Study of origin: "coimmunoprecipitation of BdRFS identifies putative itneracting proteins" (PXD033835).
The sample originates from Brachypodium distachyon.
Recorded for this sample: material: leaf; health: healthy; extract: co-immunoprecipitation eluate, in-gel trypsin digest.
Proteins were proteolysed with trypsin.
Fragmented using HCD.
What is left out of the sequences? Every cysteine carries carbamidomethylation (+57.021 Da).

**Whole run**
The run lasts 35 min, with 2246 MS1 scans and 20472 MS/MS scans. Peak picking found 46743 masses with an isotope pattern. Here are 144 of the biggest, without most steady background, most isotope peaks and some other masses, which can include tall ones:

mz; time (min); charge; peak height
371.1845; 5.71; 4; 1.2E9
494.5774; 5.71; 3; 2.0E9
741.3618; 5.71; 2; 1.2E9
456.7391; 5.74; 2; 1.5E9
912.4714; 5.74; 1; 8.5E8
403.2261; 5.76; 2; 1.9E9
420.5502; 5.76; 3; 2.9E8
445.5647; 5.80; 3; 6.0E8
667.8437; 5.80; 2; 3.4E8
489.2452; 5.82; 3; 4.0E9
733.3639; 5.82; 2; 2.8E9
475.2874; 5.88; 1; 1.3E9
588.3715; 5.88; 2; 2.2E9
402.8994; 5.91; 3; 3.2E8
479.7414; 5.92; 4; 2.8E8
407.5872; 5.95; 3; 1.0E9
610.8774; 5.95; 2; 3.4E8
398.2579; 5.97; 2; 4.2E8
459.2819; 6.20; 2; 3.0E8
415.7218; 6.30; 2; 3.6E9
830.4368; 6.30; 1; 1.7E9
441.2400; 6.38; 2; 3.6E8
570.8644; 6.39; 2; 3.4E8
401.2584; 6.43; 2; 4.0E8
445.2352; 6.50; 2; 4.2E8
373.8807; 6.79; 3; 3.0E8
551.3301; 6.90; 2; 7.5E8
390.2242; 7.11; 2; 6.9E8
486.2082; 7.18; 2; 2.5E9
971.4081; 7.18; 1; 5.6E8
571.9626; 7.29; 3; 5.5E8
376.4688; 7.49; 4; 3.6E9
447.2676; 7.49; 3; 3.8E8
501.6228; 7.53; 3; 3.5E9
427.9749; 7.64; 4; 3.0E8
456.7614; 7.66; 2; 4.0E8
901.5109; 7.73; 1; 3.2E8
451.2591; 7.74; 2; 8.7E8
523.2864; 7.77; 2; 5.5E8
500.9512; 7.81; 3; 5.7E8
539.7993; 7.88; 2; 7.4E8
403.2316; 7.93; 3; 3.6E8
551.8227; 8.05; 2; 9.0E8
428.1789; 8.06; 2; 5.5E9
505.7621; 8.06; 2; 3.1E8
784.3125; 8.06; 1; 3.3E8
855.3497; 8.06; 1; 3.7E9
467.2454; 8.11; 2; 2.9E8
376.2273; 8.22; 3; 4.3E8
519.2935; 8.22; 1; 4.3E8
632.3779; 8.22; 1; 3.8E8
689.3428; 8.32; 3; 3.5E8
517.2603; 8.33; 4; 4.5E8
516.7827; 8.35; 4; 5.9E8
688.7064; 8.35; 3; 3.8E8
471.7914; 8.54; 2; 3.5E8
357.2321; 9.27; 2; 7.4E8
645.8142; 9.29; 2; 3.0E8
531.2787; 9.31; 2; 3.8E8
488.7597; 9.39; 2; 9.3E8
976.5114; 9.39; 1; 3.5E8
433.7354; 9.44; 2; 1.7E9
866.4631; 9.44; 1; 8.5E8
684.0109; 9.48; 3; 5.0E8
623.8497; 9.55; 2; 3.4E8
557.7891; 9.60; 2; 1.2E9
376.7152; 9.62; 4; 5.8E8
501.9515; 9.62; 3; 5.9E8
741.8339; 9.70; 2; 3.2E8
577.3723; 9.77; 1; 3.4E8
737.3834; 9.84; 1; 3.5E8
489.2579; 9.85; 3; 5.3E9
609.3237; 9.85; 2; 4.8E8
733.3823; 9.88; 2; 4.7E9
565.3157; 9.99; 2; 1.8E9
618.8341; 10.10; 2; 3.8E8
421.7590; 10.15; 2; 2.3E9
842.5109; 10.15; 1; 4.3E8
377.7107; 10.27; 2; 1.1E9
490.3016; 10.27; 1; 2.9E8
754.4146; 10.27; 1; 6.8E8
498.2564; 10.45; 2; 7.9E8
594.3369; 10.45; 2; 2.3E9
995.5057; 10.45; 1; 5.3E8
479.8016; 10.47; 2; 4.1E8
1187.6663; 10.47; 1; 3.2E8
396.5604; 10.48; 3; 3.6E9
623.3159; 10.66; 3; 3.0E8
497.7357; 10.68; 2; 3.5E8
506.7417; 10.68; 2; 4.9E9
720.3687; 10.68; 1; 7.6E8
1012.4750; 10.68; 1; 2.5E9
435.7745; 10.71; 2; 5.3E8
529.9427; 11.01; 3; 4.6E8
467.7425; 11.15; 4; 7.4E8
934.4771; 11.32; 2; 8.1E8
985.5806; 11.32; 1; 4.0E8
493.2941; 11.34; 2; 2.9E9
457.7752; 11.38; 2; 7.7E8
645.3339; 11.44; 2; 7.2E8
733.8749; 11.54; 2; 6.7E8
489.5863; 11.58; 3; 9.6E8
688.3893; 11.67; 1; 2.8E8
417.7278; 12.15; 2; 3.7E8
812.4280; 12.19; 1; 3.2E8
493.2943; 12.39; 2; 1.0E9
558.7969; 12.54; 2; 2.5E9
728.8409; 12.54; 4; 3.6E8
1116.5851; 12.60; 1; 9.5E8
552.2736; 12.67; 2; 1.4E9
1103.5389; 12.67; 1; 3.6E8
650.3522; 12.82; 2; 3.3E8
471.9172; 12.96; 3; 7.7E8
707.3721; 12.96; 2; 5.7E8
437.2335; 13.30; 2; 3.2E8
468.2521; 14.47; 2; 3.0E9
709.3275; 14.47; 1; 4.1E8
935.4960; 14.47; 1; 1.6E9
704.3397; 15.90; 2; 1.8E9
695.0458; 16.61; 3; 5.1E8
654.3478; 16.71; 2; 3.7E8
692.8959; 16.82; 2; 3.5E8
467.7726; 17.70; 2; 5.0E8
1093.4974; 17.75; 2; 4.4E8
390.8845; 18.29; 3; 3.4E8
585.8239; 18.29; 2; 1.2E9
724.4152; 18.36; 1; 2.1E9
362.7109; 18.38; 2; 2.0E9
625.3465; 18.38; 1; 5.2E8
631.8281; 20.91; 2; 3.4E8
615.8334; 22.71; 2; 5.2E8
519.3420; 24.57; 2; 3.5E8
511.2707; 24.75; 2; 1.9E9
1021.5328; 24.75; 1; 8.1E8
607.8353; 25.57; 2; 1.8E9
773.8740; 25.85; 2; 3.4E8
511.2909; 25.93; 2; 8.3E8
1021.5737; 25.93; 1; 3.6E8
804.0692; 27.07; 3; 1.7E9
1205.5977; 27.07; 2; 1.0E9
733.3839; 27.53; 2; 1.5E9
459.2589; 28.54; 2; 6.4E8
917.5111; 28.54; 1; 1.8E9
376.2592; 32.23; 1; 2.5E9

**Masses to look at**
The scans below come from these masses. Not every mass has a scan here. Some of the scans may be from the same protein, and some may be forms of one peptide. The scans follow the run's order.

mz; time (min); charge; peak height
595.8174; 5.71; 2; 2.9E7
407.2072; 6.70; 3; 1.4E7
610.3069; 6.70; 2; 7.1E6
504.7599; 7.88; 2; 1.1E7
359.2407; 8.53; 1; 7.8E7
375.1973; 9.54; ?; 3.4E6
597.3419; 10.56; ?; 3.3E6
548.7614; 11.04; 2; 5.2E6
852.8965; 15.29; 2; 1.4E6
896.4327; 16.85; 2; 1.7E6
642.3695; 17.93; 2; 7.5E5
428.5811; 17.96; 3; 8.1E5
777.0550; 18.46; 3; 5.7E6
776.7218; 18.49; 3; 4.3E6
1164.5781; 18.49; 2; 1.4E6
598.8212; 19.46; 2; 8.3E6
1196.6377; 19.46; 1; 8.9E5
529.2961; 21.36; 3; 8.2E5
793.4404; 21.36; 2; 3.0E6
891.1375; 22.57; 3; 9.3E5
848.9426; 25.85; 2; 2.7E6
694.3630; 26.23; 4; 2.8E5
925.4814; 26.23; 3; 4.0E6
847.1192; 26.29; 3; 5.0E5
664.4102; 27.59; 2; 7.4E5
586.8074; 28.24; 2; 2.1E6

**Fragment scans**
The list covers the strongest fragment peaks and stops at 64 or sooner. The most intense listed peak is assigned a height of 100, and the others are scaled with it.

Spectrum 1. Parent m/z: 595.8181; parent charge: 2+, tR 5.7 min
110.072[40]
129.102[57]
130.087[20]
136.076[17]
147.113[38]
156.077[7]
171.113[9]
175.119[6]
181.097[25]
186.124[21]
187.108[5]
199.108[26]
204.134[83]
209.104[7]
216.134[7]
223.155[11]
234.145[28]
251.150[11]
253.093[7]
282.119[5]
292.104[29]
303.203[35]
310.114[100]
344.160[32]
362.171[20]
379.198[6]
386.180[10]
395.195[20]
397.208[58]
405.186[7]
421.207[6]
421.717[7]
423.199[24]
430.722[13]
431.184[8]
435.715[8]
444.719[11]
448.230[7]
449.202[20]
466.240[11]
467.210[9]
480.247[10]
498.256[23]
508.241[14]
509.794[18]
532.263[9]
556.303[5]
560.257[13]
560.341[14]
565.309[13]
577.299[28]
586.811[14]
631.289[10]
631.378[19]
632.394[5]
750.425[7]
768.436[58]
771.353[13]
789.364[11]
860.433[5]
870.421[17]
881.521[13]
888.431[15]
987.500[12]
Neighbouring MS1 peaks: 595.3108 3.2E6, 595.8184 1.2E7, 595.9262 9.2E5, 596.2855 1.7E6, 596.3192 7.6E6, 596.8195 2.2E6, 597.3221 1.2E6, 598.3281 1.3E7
Fragment matches:
- 147.113: y1 +K
- 204.134: y2 +G
- 987.500: b8
- 129.102: y1-H2O
- 130.087: y1-NH3
- 186.124: y2-H2O
- 187.108: y2-NH3
- 421.207: b7-H2O++
- 586.811: precursor-H2O++
Interpretation: KEEEIETKGK
Probability: 0.20
Alternatives: SVSDEIATAGIK 0.05; something unlisted 0.75
The evidence is split between these peptides.
From: HMG box domain-containing protein (LOC100838395, I1HZB8), if the peptide is right

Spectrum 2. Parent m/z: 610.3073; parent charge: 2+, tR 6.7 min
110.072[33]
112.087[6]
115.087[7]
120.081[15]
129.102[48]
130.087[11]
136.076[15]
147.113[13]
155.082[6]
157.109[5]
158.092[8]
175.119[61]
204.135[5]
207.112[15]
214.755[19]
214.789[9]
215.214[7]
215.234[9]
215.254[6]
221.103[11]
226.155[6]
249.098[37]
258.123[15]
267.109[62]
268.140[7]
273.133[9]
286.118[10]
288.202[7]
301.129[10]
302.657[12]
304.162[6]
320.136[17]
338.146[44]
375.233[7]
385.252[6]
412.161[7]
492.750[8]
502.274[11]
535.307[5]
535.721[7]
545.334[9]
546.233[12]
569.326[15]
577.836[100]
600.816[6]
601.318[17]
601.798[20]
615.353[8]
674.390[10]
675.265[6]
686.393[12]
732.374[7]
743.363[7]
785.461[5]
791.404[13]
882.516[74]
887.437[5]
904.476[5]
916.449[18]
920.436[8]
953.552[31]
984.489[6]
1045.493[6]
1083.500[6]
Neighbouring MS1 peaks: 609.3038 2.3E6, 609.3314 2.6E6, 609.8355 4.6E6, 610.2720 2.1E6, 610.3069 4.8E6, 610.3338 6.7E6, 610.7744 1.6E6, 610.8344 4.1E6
Fragment matches:
- 175.119: y1 +R
- 304.162: y2 +E
- 545.334: y4 +LK
- 674.390: y5 +E
- 268.140: b2 +[-17.0265]-QR
- 546.233: b4 +YD
- 675.265: b5 +E
- 338.146: b5++
- 916.449: b7 +LK
- 1045.493: b8 +E
- 157.109: y1-H2O
- 158.092: y1-NH3
- 601.798: precursor-NH3++
- 112.087: immonium R-NH3
- 136.076: immonium Y
Interpretation: [-17.0265]-QRYDELKER
Probability: 0.95
From: Shikimate kinase (LOC100828792, I1HC64)

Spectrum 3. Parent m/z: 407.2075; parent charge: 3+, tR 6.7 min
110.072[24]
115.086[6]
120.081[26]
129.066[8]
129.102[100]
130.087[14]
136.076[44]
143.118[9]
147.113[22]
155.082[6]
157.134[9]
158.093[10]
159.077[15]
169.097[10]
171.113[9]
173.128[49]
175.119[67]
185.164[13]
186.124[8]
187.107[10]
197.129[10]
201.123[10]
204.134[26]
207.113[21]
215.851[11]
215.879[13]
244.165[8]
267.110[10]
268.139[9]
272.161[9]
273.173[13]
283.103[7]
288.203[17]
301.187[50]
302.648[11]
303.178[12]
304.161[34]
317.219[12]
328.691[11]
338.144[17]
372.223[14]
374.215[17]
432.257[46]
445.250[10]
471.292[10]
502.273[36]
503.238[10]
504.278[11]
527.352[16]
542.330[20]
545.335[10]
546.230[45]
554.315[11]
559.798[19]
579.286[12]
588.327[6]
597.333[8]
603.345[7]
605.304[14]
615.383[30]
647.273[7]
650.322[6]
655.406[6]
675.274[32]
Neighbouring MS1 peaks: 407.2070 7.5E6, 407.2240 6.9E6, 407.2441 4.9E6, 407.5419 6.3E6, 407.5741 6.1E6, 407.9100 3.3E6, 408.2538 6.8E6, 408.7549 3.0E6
Same neutral mass as scan 2, at another charge and at about the same time. The peaks in common include that scan's b2, b4, b5, b5++, y1, y2 and y4.
Fragment matches:
- 175.119: y1 +R
- 304.161: y2 +E
- 432.257: y3 +K
- 545.335: y4 +L
- 273.173: y4++
- 268.139: b2 +[-17.0265]-QR
- 546.230: b4 +YD
- 675.274: b5 +E
- 338.144: b5++
- 158.093: y1-NH3
- 328.691: y5-H2O++
- 647.273: a5
- 136.076: immonium Y
Interpretation: [-17.0265]-QRYDELKER
Probability: 0.99
From: Shikimate kinase (LOC100828792, I1HC64)

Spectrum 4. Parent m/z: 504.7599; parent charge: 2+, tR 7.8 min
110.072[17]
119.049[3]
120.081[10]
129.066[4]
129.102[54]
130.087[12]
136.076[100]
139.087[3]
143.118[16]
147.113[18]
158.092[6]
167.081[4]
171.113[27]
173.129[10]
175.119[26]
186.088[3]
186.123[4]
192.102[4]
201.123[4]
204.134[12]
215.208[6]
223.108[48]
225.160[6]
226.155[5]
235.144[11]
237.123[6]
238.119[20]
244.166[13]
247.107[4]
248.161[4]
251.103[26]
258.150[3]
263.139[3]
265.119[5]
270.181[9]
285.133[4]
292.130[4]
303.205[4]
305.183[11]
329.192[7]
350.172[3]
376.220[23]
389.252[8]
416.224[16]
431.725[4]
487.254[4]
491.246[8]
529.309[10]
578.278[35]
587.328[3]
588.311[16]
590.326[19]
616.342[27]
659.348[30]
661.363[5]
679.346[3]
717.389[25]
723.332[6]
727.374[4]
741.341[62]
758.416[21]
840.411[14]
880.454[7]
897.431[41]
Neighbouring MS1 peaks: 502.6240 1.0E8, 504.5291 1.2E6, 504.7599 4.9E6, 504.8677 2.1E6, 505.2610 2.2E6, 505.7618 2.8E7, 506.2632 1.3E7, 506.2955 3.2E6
Fragment matches:
- 175.119: y1 +R
- 329.192: y3 +GP
- 416.224: y4 +S
- 529.309: y5 +I
- 616.342: y6 +S
- 717.389: y7 +T
- 880.454: y8 +Y
- 129.066: b2 +GA
- 292.130: b3 +Y
- 158.092: y1-NH3
- 431.725: y8-H2O++
- 136.076: immonium Y
Interpretation: GAYTSISGPR
Probability: 0.99
From: Coatomer subunit delta (LOC100843791, I1I6K9)

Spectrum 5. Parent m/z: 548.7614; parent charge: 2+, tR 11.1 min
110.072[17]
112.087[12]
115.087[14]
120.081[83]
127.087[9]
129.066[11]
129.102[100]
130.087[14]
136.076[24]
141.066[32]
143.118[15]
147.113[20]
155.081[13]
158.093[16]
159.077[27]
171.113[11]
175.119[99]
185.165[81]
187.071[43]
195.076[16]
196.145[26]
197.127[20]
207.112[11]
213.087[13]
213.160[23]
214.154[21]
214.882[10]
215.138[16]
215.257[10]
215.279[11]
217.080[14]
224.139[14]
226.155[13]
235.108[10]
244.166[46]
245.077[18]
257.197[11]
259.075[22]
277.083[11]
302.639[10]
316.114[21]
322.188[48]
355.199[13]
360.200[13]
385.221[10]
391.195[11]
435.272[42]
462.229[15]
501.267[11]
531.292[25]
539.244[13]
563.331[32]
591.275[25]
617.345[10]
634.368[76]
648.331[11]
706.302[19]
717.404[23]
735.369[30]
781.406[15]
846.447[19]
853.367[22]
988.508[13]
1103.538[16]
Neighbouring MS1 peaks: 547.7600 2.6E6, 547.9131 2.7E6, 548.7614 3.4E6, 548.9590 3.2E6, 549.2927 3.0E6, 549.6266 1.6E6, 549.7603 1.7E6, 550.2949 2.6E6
Fragment matches:
- 175.119: y1 +R
- 322.188: y2 +F
- 435.272: y3 +I
- 563.331: y4 +Q
- 634.368: y5 +A
- 781.406: y6 +M[+15.9949]
- 187.071: b2 +AD
- 316.114: b3 +E
- 158.093: y1-NH3
- 617.345: y5-NH3
- 717.404: y6-CH4SO
- 846.447: y7-CH4SO
- 159.077: a2
- 112.087: immonium R-NH3
- 120.081: immonium F
Interpretation: ADEM[+15.9949]AQIFR
Probability: 0.99
From: Small ribosomal subunit protein bS1c (LOC100823611, I1H638)

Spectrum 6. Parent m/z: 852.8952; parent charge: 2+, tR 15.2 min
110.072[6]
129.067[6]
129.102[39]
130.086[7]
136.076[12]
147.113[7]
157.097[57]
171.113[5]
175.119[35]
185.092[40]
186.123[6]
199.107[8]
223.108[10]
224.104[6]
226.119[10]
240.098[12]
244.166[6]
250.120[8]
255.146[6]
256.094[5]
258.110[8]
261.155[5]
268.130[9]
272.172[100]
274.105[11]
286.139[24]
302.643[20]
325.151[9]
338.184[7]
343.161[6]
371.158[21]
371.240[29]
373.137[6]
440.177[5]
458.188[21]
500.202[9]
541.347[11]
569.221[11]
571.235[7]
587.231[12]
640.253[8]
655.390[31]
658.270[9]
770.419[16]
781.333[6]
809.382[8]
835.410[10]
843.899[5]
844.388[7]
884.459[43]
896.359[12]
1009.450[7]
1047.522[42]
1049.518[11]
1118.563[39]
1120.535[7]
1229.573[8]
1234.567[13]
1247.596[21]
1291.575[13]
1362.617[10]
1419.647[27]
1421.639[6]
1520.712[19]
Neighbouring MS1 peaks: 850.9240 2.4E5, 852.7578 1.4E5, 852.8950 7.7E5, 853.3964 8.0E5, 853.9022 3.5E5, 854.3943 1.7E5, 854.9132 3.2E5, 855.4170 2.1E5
Fragment matches:
- 175.119: y1 +R
- 272.172: y2 +P
- 371.240: y3 +V
- 541.347: y5 +GL
- 655.390: y6 +N
- 770.419: y7 +D
- 884.459: y8 +N
- 1047.522: y9 +Y
- 1118.563: y10 +A
- 1247.596: y11 +E
- 1362.617: y12 +D
- 1419.647: y13 +G
- 1520.712: y14 +T
- 809.382: y15++ +P
- 185.092: b2 +SP
- 286.139: b3 +T
- 343.161: b4 +G
- 458.188: b5 +D
- 587.231: b6 +E
- 658.270: b7 +A
- 255.146: y2-NH3
- 268.130: b3-H2O
- 325.151: b4-H2O
- 440.177: b5-H2O
- 569.221: b6-H2O
- 640.253: b7-H2O
- 157.097: a2
- 843.899: precursor-H2O++
- 844.388: precursor-NH3++
- 171.113: GL internal
- 199.107: PT internal
- 256.094: TGD-H2O internal
- 274.105: TGD internal
- 371.158: PTGD internal
- 373.137: GDEA internal
- 500.202: PTGDE internal
- 571.235: PTGDEA internal
- 136.076: immonium Y
Interpretation: SPTGDEAYNDNGLVPR
Probability: 0.99
From: Delta-aminolevulinic acid dehydratase (LOC100843029, I1GKA8)

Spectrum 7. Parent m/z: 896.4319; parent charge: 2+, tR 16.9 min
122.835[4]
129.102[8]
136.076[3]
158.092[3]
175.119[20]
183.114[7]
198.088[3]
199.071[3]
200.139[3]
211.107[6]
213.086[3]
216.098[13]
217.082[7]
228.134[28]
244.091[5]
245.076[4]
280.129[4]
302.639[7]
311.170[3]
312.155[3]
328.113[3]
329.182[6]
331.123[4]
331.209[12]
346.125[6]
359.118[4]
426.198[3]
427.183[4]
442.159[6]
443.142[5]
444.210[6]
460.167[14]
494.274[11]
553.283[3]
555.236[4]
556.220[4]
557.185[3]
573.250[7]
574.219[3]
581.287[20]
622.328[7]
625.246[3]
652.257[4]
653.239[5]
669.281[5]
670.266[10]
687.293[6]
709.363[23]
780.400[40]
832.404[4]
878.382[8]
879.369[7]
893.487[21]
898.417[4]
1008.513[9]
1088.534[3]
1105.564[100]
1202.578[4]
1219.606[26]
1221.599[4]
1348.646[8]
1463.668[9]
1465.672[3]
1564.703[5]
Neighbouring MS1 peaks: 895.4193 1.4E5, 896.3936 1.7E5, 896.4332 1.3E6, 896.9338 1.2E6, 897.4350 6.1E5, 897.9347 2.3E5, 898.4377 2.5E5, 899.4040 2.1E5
Fragment matches:
- 175.119: y1 +R
- 331.209: y3 +GV
- 494.274: y4 +Y
- 622.328: y5 +Q
- 709.363: y6 +S
- 780.400: y7 +A
- 893.487: y8 +I
- 1008.513: y9 +D
- 1105.564: y10 +P
- 553.283: y10++
- 1219.606: y11 +N
- 1348.646: y12 +E
- 1463.668: y13 +D
- 228.134: b2 +LN
- 329.182: b3 +T
- 444.210: b4 +D
- 573.250: b5 +E
- 687.293: b6 +N
- 158.092: y1-NH3
- 1088.534: y10-NH3
- 1202.578: y11-NH3
- 211.107: b2-NH3
- 311.170: b3-H2O
- 312.155: b3-NH3
- 426.198: b4-H2O
- 427.183: b4-NH3
- 555.236: b5-H2O
- 556.220: b5-NH3
- 669.281: b6-H2O
- 670.266: b6-NH3
- 200.139: a2
- 198.088: NT-H2O internal
- 199.071: TD-H2O internal
- 213.086: PD internal
- 216.098: NT internal
- 217.082: TD internal
- 244.091: EN internal
- 245.076: DE internal
- 328.113: TDE-H2O internal
- 331.123: NTD internal
- 346.125: TDE internal
- 359.118: DEN internal
- 460.167: NTDE internal
- 136.076: immonium Y
Interpretation: LNTDENPDIASQYGVR
Probability: 0.99
From: Thioredoxin domain-containing protein (LOC100835992, I1IZZ1)

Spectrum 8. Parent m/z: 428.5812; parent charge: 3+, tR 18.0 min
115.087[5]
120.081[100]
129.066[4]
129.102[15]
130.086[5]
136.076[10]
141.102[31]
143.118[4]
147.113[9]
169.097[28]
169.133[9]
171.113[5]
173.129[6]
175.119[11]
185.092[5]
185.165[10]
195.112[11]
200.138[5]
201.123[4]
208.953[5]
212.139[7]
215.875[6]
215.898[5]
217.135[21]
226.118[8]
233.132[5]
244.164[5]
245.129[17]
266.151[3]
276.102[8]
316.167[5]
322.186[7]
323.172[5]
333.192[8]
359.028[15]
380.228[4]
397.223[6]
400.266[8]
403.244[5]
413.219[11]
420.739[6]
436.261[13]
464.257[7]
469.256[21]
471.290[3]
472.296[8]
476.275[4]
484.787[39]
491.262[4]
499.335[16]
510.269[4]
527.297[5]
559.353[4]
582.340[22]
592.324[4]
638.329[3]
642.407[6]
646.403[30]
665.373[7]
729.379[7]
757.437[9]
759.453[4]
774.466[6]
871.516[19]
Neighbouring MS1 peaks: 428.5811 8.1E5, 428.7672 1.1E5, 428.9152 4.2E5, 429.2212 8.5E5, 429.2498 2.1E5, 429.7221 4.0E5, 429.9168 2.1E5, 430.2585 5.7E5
Fragment matches:
- 147.113: y1 +K
- 244.164: y2 +P
- 400.266: y3 +R
- 499.335: y4 +V
- 646.403: y5 +F
- 774.466: y6 +Q
- 871.516: y7 +P
- 436.261: y7++
- 484.787: y8++ +P
- 245.129: b2 +FP
- 316.167: b3 +A
- 413.219: b4 +P
- 510.269: b5 +P
- 638.329: b6 +Q
- 129.102: y1-H2O
- 130.086: y1-NH3
- 757.437: y6-NH3
- 476.275: y8-NH3++
- 217.135: a2
- 141.102: PA-CO internal
- 169.097: PA internal
- 195.112: PP internal
- 226.118: PQ internal
- 266.151: PAP internal
- 323.172: PPQ internal
- 403.244: FVR internal
- 491.262: PAPPQ internal
- 120.081: immonium F
Interpretation: FPAPPQFVRPK
Probability: 0.99
From: Delta-aminolevulinic acid dehydratase (LOC100843029, I1GKA8)

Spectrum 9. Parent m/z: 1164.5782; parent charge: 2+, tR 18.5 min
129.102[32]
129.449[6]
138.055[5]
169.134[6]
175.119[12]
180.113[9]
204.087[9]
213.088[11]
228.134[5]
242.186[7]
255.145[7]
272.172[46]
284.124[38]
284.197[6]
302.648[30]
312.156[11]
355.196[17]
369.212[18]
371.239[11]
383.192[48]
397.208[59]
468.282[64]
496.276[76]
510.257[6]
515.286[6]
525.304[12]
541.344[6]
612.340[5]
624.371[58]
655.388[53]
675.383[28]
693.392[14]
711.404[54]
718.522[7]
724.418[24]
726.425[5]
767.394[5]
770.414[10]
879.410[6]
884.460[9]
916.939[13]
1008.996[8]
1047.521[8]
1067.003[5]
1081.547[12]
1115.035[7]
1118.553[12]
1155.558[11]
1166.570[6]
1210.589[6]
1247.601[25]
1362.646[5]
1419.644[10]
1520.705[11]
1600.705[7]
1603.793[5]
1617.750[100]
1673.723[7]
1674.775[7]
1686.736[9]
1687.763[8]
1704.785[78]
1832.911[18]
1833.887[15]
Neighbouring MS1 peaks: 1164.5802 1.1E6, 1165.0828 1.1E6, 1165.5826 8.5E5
Against scan 6, this peptide measures about 623.37 Da heavier. Recurring here: that scan's y7, y8, y9, y10, y11, y12, y13 and y14. Shifted by that mass: scan 6's b5 to 1081.547 (b11 here), b6 to 1210.589 (b12 here).
Fragment matches:
- 175.119: y1 +R
- 272.172: y2 +P
- 371.239: y3 +V
- 541.344: y5 +GL
- 655.388: y6 +N
- 770.414: y7 +D
- 884.460: y8 +N
- 1047.521: y9 +Y
- 1118.553: y10 +A
- 1247.601: y11 +E
- 1362.646: y12 +D
- 1419.644: y13 +G
- 1520.705: y14 +T
- 1617.750: y15 +P
- 1704.785: y16 +S
- 916.939: y17++ +K
- 1008.996: y19++ +AL
- 1115.035: y21++ +PD
- 312.156: b3 +VPD
- 383.192: b4 +A
- 496.276: b5 +L
- 624.371: b6 +K
- 711.404: b7 +S
- 1081.547: b11
- 1210.589: b12 +E
- 255.145: y2-NH3
- 1600.705: y15-NH3
- 1687.763: y16-NH3
- 693.392: b7-H2O
- 169.134: a2
- 355.196: a4
- 468.282: a5
- 1155.558: precursor-H2O++
- 213.088: PD internal
- 242.186: LK internal
- 284.124: PDA internal
- 397.208: PDAL internal
- 525.304: PDALK internal
Interpretation: VPDALKSPTGDEAYNDNGLVPR
Probability: 0.99
From: Delta-aminolevulinic acid dehydratase (LOC100843029, I1GKA8)

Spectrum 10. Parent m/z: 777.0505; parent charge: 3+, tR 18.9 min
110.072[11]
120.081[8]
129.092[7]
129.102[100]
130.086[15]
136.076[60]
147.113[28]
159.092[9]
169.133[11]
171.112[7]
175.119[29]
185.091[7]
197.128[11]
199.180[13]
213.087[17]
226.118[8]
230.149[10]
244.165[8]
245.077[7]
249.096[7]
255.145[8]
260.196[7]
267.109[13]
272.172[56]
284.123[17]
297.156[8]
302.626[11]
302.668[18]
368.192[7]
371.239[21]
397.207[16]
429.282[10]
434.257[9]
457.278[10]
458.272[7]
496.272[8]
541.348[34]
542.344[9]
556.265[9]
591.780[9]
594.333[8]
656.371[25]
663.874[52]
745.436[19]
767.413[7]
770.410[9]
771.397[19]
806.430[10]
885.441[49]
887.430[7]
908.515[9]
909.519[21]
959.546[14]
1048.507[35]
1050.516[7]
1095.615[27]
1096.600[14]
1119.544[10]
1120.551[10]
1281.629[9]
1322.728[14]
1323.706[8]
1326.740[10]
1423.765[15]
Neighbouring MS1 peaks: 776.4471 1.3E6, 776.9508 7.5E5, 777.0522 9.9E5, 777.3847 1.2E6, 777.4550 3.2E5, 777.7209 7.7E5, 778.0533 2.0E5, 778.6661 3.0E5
Compared with scan 9, this peptide measures about 0.99 Da heavier. Shared peaks include scan 9's b5, y1, y2, y3 and y5. Shifted by that mass: scan 9's y6 to 656.371, y7 to 771.397, y8 to 885.441, y9 to 1048.507, y10 to 1119.544.
Fragment matches:
- 175.119: y1 +R
- 272.172: y2 +P
- 371.239: y3 +V
- 541.348: y5 +GL
- 656.371: y6 +N[+0.9840]
- 771.397: y7 +D
- 885.441: y8 +N
- 1048.507: y9 +Y
- 1119.544: y10 +A
- 197.128: b2 +VP
- 496.272: b5 +DAL
- 1281.629: b13
- 255.145: y2-NH3
- 169.133: a2
- 284.123: PDA internal
- 397.207: PDAL internal
- 136.076: immonium Y
- 1120.551: y10 isotope
Interpretation: VPDALKSPTGDEAYNDN[+0.9840]GLVPR
Probability: 0.99
From: Delta-aminolevulinic acid dehydratase (LOC100843029, I1GKA8)

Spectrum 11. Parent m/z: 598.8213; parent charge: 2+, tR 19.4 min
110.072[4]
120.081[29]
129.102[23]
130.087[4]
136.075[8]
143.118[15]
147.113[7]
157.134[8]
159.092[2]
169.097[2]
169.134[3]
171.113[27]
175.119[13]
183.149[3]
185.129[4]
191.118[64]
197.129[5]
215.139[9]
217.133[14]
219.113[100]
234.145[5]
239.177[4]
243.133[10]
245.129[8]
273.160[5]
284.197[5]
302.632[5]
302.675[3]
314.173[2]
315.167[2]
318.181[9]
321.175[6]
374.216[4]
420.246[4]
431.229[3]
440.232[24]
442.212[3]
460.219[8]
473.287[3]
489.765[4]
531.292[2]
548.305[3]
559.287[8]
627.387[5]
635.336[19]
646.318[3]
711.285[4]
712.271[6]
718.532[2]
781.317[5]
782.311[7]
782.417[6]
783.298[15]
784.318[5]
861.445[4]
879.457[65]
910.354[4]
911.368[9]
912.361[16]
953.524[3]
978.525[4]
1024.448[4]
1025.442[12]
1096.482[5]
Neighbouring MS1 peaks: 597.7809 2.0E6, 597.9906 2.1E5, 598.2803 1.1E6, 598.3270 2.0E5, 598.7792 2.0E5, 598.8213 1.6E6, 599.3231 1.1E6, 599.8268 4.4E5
Fragment matches:
- 147.113: y1 +K
- 234.145: y2 +S
- 321.175: y3 +S
- 420.246: y4 +V
- 548.305: y5 +Q
- 635.336: y6 +S
- 879.457: y8 +PF
- 440.232: y8++
- 978.525: y9 +V
- 489.765: y9++
- 219.113: b2 +AF
- 318.181: b3 +V
- 129.102: y1-H2O
- 130.087: y1-NH3
- 861.445: y8-H2O
- 431.229: y8-H2O++
- 191.118: a2
- 169.134: VP-CO internal
- 197.129: VP internal
- 217.133: PF-CO internal
- 245.129: PF internal
- 315.167: SQV internal
- 460.219: PFSQ internal
- 559.287: PFSQV internal
- 646.318: PFSQVS internal
- 120.081: immonium F
Interpretation: AFVPFSQVSSK
Probability: 0.99
From: Small ribosomal subunit protein bS1c (LOC100823611, I1H638)

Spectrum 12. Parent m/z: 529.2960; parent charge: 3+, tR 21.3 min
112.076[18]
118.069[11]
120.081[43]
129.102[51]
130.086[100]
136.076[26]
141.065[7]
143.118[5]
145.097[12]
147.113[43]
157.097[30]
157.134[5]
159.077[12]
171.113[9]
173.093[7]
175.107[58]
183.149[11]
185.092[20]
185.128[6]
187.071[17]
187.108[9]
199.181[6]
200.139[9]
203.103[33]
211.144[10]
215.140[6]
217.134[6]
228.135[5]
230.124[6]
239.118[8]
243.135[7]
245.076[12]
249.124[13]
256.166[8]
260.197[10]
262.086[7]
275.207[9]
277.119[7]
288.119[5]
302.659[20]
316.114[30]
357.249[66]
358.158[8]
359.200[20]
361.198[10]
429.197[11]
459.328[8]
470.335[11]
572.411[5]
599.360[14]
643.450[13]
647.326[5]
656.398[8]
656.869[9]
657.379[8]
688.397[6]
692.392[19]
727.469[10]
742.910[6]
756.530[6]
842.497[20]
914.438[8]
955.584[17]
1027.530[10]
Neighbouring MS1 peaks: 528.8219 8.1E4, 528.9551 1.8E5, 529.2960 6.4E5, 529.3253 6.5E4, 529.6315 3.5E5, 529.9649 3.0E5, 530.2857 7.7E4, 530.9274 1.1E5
Fragment matches:
- 147.113: y1 +K
- 260.197: y2 +L
- 357.249: y3 +P
- 470.335: y4 +I
- 727.469: y6 +KE
- 842.497: y7 +D
- 955.584: y8 +L
- 599.360: y10++ +EL
- 656.869: y11++ +D
- 692.392: y12++ +A
- 742.910: y13++ +T
- 203.103: b2 +TT
- 129.102: y1-H2O
- 130.086: y1-NH3
- 185.092: b2-H2O
- 175.107: a2
- 145.097: TA-CO internal
- 159.077: AD-CO internal
- 173.093: TA internal
- 183.149: IP-CO internal
- 187.071: AD internal
- 211.144: IP internal
- 215.140: EL-CO internal
- 243.135: EL internal
- 245.076: DE internal
- 288.119: TAD internal
- 316.114: ADE internal
- 358.158: DEL internal
- 429.197: ADEL internal
Interpretation: TTADELLDKEIPLK
Probability: 0.99
From: Small ribosomal subunit protein bS1c (LOC100823611, I1H638)

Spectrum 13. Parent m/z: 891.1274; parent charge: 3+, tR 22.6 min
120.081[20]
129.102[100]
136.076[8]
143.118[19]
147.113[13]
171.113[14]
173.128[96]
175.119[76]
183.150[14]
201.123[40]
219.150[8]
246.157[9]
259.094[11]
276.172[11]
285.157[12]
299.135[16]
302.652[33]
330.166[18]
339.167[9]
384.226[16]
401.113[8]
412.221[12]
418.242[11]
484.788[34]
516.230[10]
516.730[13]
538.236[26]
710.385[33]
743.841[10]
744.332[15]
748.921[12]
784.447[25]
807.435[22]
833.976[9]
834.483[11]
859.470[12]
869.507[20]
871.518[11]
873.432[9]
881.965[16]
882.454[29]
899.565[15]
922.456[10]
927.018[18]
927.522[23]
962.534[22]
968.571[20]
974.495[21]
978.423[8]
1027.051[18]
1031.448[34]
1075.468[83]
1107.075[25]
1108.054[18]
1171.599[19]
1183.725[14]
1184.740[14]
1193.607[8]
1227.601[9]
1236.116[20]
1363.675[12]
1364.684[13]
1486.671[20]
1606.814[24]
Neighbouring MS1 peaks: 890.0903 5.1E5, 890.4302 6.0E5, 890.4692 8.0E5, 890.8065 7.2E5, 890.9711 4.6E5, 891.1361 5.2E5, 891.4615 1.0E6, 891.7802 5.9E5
Against scan 8, the neutral mass is about 1387.64 Da heavier. The peaks in common include scan 8's y1, y7 and y8++.
Fragment matches:
- 147.113: y1 +K
- 871.518: y7
- 968.571: y8 +P
- 484.788: y8++
- 748.921: y13++
- 784.447: y14++ +A
- 833.976: y15++ +V
- 869.507: y16++ +A
- 927.018: y17++ +D
- 962.534: y18++ +A
- 1027.051: y19++ +E
- 1107.075: y20++ +C
- 1171.599: y21++ +E
- 1236.116: y22++ +E
- 201.123: b2 +SI
- 330.166: b3 +E
- 129.102: y1-H2O
- 1227.601: y22-NH3++
- 173.128: a2
- 120.081: immonium F
- 834.483: y15++ isotope
- 927.522: y17++ isotope
Interpretation: SIEECEADAVAGRFPAPPQFVRPK
Probability: 0.90
From: Delta-aminolevulinic acid dehydratase (LOC100843029, I1GKA8)

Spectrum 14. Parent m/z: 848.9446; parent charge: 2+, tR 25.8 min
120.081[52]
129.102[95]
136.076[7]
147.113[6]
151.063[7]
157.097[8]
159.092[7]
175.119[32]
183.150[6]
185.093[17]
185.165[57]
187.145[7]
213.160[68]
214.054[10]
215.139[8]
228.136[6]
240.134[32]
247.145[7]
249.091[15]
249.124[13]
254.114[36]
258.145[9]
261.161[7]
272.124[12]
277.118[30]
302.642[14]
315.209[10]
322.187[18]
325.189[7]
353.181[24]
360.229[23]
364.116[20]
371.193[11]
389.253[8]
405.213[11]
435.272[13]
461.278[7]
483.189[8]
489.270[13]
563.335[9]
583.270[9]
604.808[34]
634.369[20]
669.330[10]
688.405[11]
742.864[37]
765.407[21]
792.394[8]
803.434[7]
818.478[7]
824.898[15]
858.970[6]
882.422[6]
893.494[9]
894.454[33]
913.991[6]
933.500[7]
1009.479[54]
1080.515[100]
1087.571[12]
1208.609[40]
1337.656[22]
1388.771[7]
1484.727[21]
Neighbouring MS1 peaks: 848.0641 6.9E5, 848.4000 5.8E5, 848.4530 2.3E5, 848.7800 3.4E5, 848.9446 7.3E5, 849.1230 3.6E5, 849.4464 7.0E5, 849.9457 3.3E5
Relative to scan 5, this peptide measures about 600.37 Da heavier. The peaks in common include scan 5's y1, y2, y3, y4 and y5.
Fragment matches:
- 175.119: y1 +R
- 322.187: y2 +F
- 435.272: y3 +I
- 563.335: y4 +Q
- 634.369: y5 +A
- 765.407: y6 +M
- 894.454: y7 +E
- 1009.479: y8 +D
- 1080.515: y9 +A
- 1208.609: y10 +K
- 604.808: y10++
- 1337.656: y11 +E
- 669.330: y11++
- 1484.727: y12 +F
- 742.864: y12++
- 792.394: y13++ +V
- 213.160: b2 +LV
- 360.229: b3 +F
- 489.270: b4 +E
- 688.405: b6 +KA
- 803.434: b7 +D
- 185.165: a2
- 461.278: a4
- 240.134: EK-H2O internal
- 247.145: VF internal
- 249.124: FE-CO internal
- 258.145: EK internal
- 261.161: IF internal
- 277.118: FE internal
- 405.213: FEK internal
- 120.081: immonium F
Interpretation: LVFEKADEMAQIFR
Probability: 0.99
From: Small ribosomal subunit protein bS1c (LOC100823611, I1H638)

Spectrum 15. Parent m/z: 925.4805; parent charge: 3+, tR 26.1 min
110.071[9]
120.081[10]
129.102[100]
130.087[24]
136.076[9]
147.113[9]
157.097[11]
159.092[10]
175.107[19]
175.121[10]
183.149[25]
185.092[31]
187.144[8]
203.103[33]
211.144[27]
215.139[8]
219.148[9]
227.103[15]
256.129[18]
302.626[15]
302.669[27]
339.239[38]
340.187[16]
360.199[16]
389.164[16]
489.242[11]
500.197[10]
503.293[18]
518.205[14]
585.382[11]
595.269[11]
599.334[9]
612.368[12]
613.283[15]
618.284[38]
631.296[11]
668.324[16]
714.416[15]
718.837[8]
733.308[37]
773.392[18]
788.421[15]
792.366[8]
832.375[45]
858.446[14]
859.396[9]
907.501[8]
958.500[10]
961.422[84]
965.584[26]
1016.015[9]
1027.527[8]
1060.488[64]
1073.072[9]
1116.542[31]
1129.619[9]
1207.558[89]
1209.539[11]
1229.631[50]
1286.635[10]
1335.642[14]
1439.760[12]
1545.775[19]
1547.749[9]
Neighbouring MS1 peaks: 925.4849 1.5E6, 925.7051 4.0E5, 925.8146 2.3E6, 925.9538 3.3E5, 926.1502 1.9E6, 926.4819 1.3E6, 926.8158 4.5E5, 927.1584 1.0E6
Against scan 12, this peptide measures about 1188.55 Da heavier. Recurring here: scan 12's b2. Shifted by that mass: that scan's y1 to 1335.642 (y11 here), y3 to 1545.775 (y13 here).
Fragment matches:
- 175.121: y1 +R
- 360.199: y3 +QG
- 489.242: y4 +E
- 618.284: y5 +E
- 733.308: y6 +D
- 832.375: y7 +V
- 961.422: y8 +E
- 1060.488: y9 +V
- 1207.558: y10 +F
- 1335.642: y11 +K
- 668.324: y11++
- 1545.775: y13 +PL
- 773.392: y13++
- 958.500: y16++ +KEI
- 1016.015: y17++ +D
- 203.103: b2 +TT
- 389.164: b4 +AD
- 518.205: b5 +E
- 631.296: b6 +L
- 859.396: b8 +LD
- 1116.542: b10 +KE
- 1229.631: b11 +I
- 1439.760: b13 +PL
- 907.501: b16++ +KFV
- 595.269: y10-H2O++
- 185.092: b2-H2O
- 256.129: b3-H2O
- 500.197: b5-H2O
- 613.283: b6-H2O
- 175.107: a2
- 183.149: IP-CO internal
- 211.144: IP internal
- 339.239: PLK internal
- 340.187: EIP internal
- 714.416: PLKFVE internal
- 120.081: immonium F
Interpretation: TTADELLDKEIPLKFVEVDEEQGR
Probability: 0.99
From: Small ribosomal subunit protein bS1c (LOC100823611, I1H638)

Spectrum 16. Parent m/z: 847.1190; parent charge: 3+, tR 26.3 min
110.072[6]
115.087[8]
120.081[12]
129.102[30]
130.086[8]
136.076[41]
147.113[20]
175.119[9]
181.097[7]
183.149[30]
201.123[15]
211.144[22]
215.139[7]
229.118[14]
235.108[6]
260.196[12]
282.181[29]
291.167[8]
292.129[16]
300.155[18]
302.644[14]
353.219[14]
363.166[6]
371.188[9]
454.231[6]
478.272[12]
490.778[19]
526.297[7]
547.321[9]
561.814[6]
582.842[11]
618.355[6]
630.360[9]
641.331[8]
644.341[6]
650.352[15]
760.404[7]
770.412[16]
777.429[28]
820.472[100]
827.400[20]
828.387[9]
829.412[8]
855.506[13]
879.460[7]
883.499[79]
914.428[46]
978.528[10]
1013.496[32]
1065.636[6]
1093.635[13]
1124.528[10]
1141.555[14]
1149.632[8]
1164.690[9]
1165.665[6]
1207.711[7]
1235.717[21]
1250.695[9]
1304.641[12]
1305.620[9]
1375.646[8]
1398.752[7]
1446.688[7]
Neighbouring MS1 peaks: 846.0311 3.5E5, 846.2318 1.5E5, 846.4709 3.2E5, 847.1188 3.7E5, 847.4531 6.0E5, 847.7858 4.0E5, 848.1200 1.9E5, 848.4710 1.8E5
Fragment matches:
- 147.113: y1 +K
- 260.196: y2 +I
- 478.272: y4 +SM
- 641.331: y5 +Y
- 827.400: y7 +GE
- 914.428: y8 +S
- 1013.496: y9 +V
- 1141.555: y10 +Q
- 1375.646: y12 +AY
- 1446.688: y13 +A
- 770.412: b7
- 883.499: b8 +L
- 490.778: b9++ +P
- 1093.635: b10 +I
- 547.321: b10++
- 1164.690: b11 +A
- 582.842: b11++
- 1235.717: b12 +A
- 618.355: b12++
- 1398.752: b13 +Y
- 129.102: y1-H2O
- 130.086: y1-NH3
- 1124.528: y10-NH3
- 855.506: a8
- 1065.636: a10
- 1207.711: a12
- 183.149: LP-CO internal
- 211.144: LP internal
- 235.108: AY internal
- 282.181: ALP internal
- 292.129: YQ internal
- 353.219: PIAA internal
- 363.166: AYQ internal
- 644.341: PIAAYQ internal
- 136.076: immonium Y
Interpretation: LLRDNSALPIAAYQVSGEYSMIK
Probability: 0.99
From: Delta-aminolevulinic acid dehydratase (LOC100843029, I1GKA8)

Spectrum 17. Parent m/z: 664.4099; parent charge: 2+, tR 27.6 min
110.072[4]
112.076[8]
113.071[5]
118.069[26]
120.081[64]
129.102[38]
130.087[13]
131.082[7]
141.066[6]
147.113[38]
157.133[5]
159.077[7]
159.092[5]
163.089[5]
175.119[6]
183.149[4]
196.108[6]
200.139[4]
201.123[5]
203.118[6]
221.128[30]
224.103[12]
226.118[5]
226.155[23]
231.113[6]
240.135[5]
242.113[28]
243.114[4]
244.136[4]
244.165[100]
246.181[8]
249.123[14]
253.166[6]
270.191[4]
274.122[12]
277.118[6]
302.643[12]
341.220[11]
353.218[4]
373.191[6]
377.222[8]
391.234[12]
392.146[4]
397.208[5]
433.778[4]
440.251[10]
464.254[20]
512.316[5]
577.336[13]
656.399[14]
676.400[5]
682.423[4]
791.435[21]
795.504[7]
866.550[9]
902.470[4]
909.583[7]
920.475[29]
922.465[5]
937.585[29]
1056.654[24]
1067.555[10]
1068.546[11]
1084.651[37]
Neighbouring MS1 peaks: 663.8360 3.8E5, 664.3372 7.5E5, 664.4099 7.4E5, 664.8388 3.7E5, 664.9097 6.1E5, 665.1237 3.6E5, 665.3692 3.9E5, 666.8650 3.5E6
Fragment matches:
- 147.113: y1 +K
- 244.165: y2 +P
- 391.234: y3 +F
- 270.191: b2 +IR
- 512.316: b4 +IE
- 682.423: b6 +GL
- 795.504: b7 +L
- 866.550: b8 +A
- 433.778: b8++
- 937.585: b9 +A
- 1084.651: b10 +F
- 129.102: y1-H2O
- 130.087: y1-NH3
- 226.155: y2-H2O
- 253.166: b2-NH3
- 909.583: a9
- 1056.654: a10
- 120.081: immonium F
Interpretation: IRIEGLLAAFPK
Probability: 0.99
From: Coatomer subunit delta (LOC100843791, I1I6K9)

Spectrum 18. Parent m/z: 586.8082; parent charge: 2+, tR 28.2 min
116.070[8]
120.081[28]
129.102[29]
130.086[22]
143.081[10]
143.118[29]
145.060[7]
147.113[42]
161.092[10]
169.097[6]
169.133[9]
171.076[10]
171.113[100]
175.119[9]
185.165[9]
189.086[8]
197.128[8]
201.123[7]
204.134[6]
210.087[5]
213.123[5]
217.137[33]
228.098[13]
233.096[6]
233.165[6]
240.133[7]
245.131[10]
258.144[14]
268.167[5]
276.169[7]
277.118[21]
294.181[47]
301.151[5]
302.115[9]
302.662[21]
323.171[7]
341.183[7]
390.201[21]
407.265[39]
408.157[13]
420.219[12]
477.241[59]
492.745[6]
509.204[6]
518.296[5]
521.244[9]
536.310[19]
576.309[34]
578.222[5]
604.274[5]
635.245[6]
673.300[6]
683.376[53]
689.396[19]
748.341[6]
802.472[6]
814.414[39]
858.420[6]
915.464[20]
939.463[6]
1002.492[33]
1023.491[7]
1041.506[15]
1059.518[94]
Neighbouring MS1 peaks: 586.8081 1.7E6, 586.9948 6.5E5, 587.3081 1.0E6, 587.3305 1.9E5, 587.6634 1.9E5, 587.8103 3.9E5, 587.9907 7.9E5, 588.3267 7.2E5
Fragment matches:
- 147.113: y1 +K
- 294.181: y2 +F
- 407.265: y3 +L
- 536.310: y4 +E
- 683.376: y5 +F
- 814.414: y6 +M
- 915.464: y7 +T
- 1002.492: y8 +S
- 1059.518: y9 +G
- 171.113: b2 +IG
- 258.144: b3 +S
- 129.102: y1-H2O
- 130.086: y1-NH3
- 276.169: y2-H2O
- 518.296: y4-H2O
- 492.745: y8-H2O++
- 1041.506: y9-H2O
- 240.133: b3-H2O
- 341.183: b4-H2O
- 143.118: a2
- 145.060: GS internal
- 161.092: ST-CO internal
- 171.076: ST-H2O internal
- 189.086: ST internal
- 233.096: TM internal
- 277.118: FE internal
- 390.201: FEL internal
- 408.157: MFE internal
- 509.204: TMFE internal
- 521.244: MFEL internal
- 120.081: immonium F
Interpretation: IGSTMFELFK
Probability: 0.99
From: Succinate--CoA ligase [ADP-forming] subunit alpha, mitochondrial (LOC100843332, I1GT20)

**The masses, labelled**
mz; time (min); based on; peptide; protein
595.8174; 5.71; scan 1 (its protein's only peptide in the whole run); KEEEIETKGK (only a guess); HMG box domain-containing protein (I1HZB8), if the peptide is right (rests on one peptide)
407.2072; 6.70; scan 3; [-17.0265]-QRYDELKER; Shikimate kinase (I1HC64)
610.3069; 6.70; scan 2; [-17.0265]-QRYDELKER; Shikimate kinase (I1HC64)
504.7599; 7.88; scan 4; GAYTSISGPR; Coatomer subunit delta (I1I6K9)
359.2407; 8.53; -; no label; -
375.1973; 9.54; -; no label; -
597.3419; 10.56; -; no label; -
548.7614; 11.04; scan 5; ADEM[+15.9949]AQIFR; Small ribosomal subunit protein bS1c (I1H638)
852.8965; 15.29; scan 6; SPTGDEAYNDNGLVPR; Delta-aminolevulinic acid dehydratase (I1GKA8)
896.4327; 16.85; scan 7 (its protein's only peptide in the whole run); LNTDENPDIASQYGVR; Thioredoxin domain-containing protein (I1IZZ1) (rests on one peptide)
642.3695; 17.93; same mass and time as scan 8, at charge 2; FPAPPQFVRPK; Delta-aminolevulinic acid dehydratase (I1GKA8)
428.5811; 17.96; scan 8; FPAPPQFVRPK; Delta-aminolevulinic acid dehydratase (I1GKA8)
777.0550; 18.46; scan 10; VPDALKSPTGDEAYNDN[+0.9840]GLVPR; Delta-aminolevulinic acid dehydratase (I1GKA8)
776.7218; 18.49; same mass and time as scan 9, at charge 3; VPDALKSPTGDEAYNDNGLVPR; Delta-aminolevulinic acid dehydratase (I1GKA8)
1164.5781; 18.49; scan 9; VPDALKSPTGDEAYNDNGLVPR; Delta-aminolevulinic acid dehydratase (I1GKA8)
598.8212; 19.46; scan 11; AFVPFSQVSSK; Small ribosomal subunit protein bS1c (I1H638)
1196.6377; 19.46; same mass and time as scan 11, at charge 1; AFVPFSQVSSK; Small ribosomal subunit protein bS1c (I1H638)
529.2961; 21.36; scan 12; TTADELLDKEIPLK; Small ribosomal subunit protein bS1c (I1H638)
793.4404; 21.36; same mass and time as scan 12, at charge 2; TTADELLDKEIPLK; Small ribosomal subunit protein bS1c (I1H638)
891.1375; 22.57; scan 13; SIEECEADAVAGRFPAPPQFVRPK; Delta-aminolevulinic acid dehydratase (I1GKA8)
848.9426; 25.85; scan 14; LVFEKADEMAQIFR; Small ribosomal subunit protein bS1c (I1H638)
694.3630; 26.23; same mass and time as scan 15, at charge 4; TTADELLDKEIPLKFVEVDEEQGR; Small ribosomal subunit protein bS1c (I1H638)
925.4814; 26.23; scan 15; TTADELLDKEIPLKFVEVDEEQGR; Small ribosomal subunit protein bS1c (I1H638)
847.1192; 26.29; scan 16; LLRDNSALPIAAYQVSGEYSMIK; Delta-aminolevulinic acid dehydratase (I1GKA8)
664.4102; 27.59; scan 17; IRIEGLLAAFPK; Coatomer subunit delta (I1I6K9)
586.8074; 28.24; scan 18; IGSTMFELFK; Succinate--CoA ligase [ADP-forming] subunit alpha, mitochondrial (I1GT20)

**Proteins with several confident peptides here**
- Scans 4 and 17: 2 peptides of Coatomer subunit delta (LOC100843791, I1I6K9). These scans cover residues 27-38 and 178-187 of its 522 residues.
- Scans 5, 11, 12, 14 and 15: 5 peptides of Small ribosomal subunit protein bS1c (LOC100823611, I1H638). These scans cover residues 201-235 and 337-350 of its 401 residues.
- Scans 6, 8, 9, 10, 13 and 16: 5 peptides of Delta-aminolevulinic acid dehydratase (LOC100843029, I1GKA8). These scans cover residues 63-86, 177-198 and 357-379 of its 427 residues.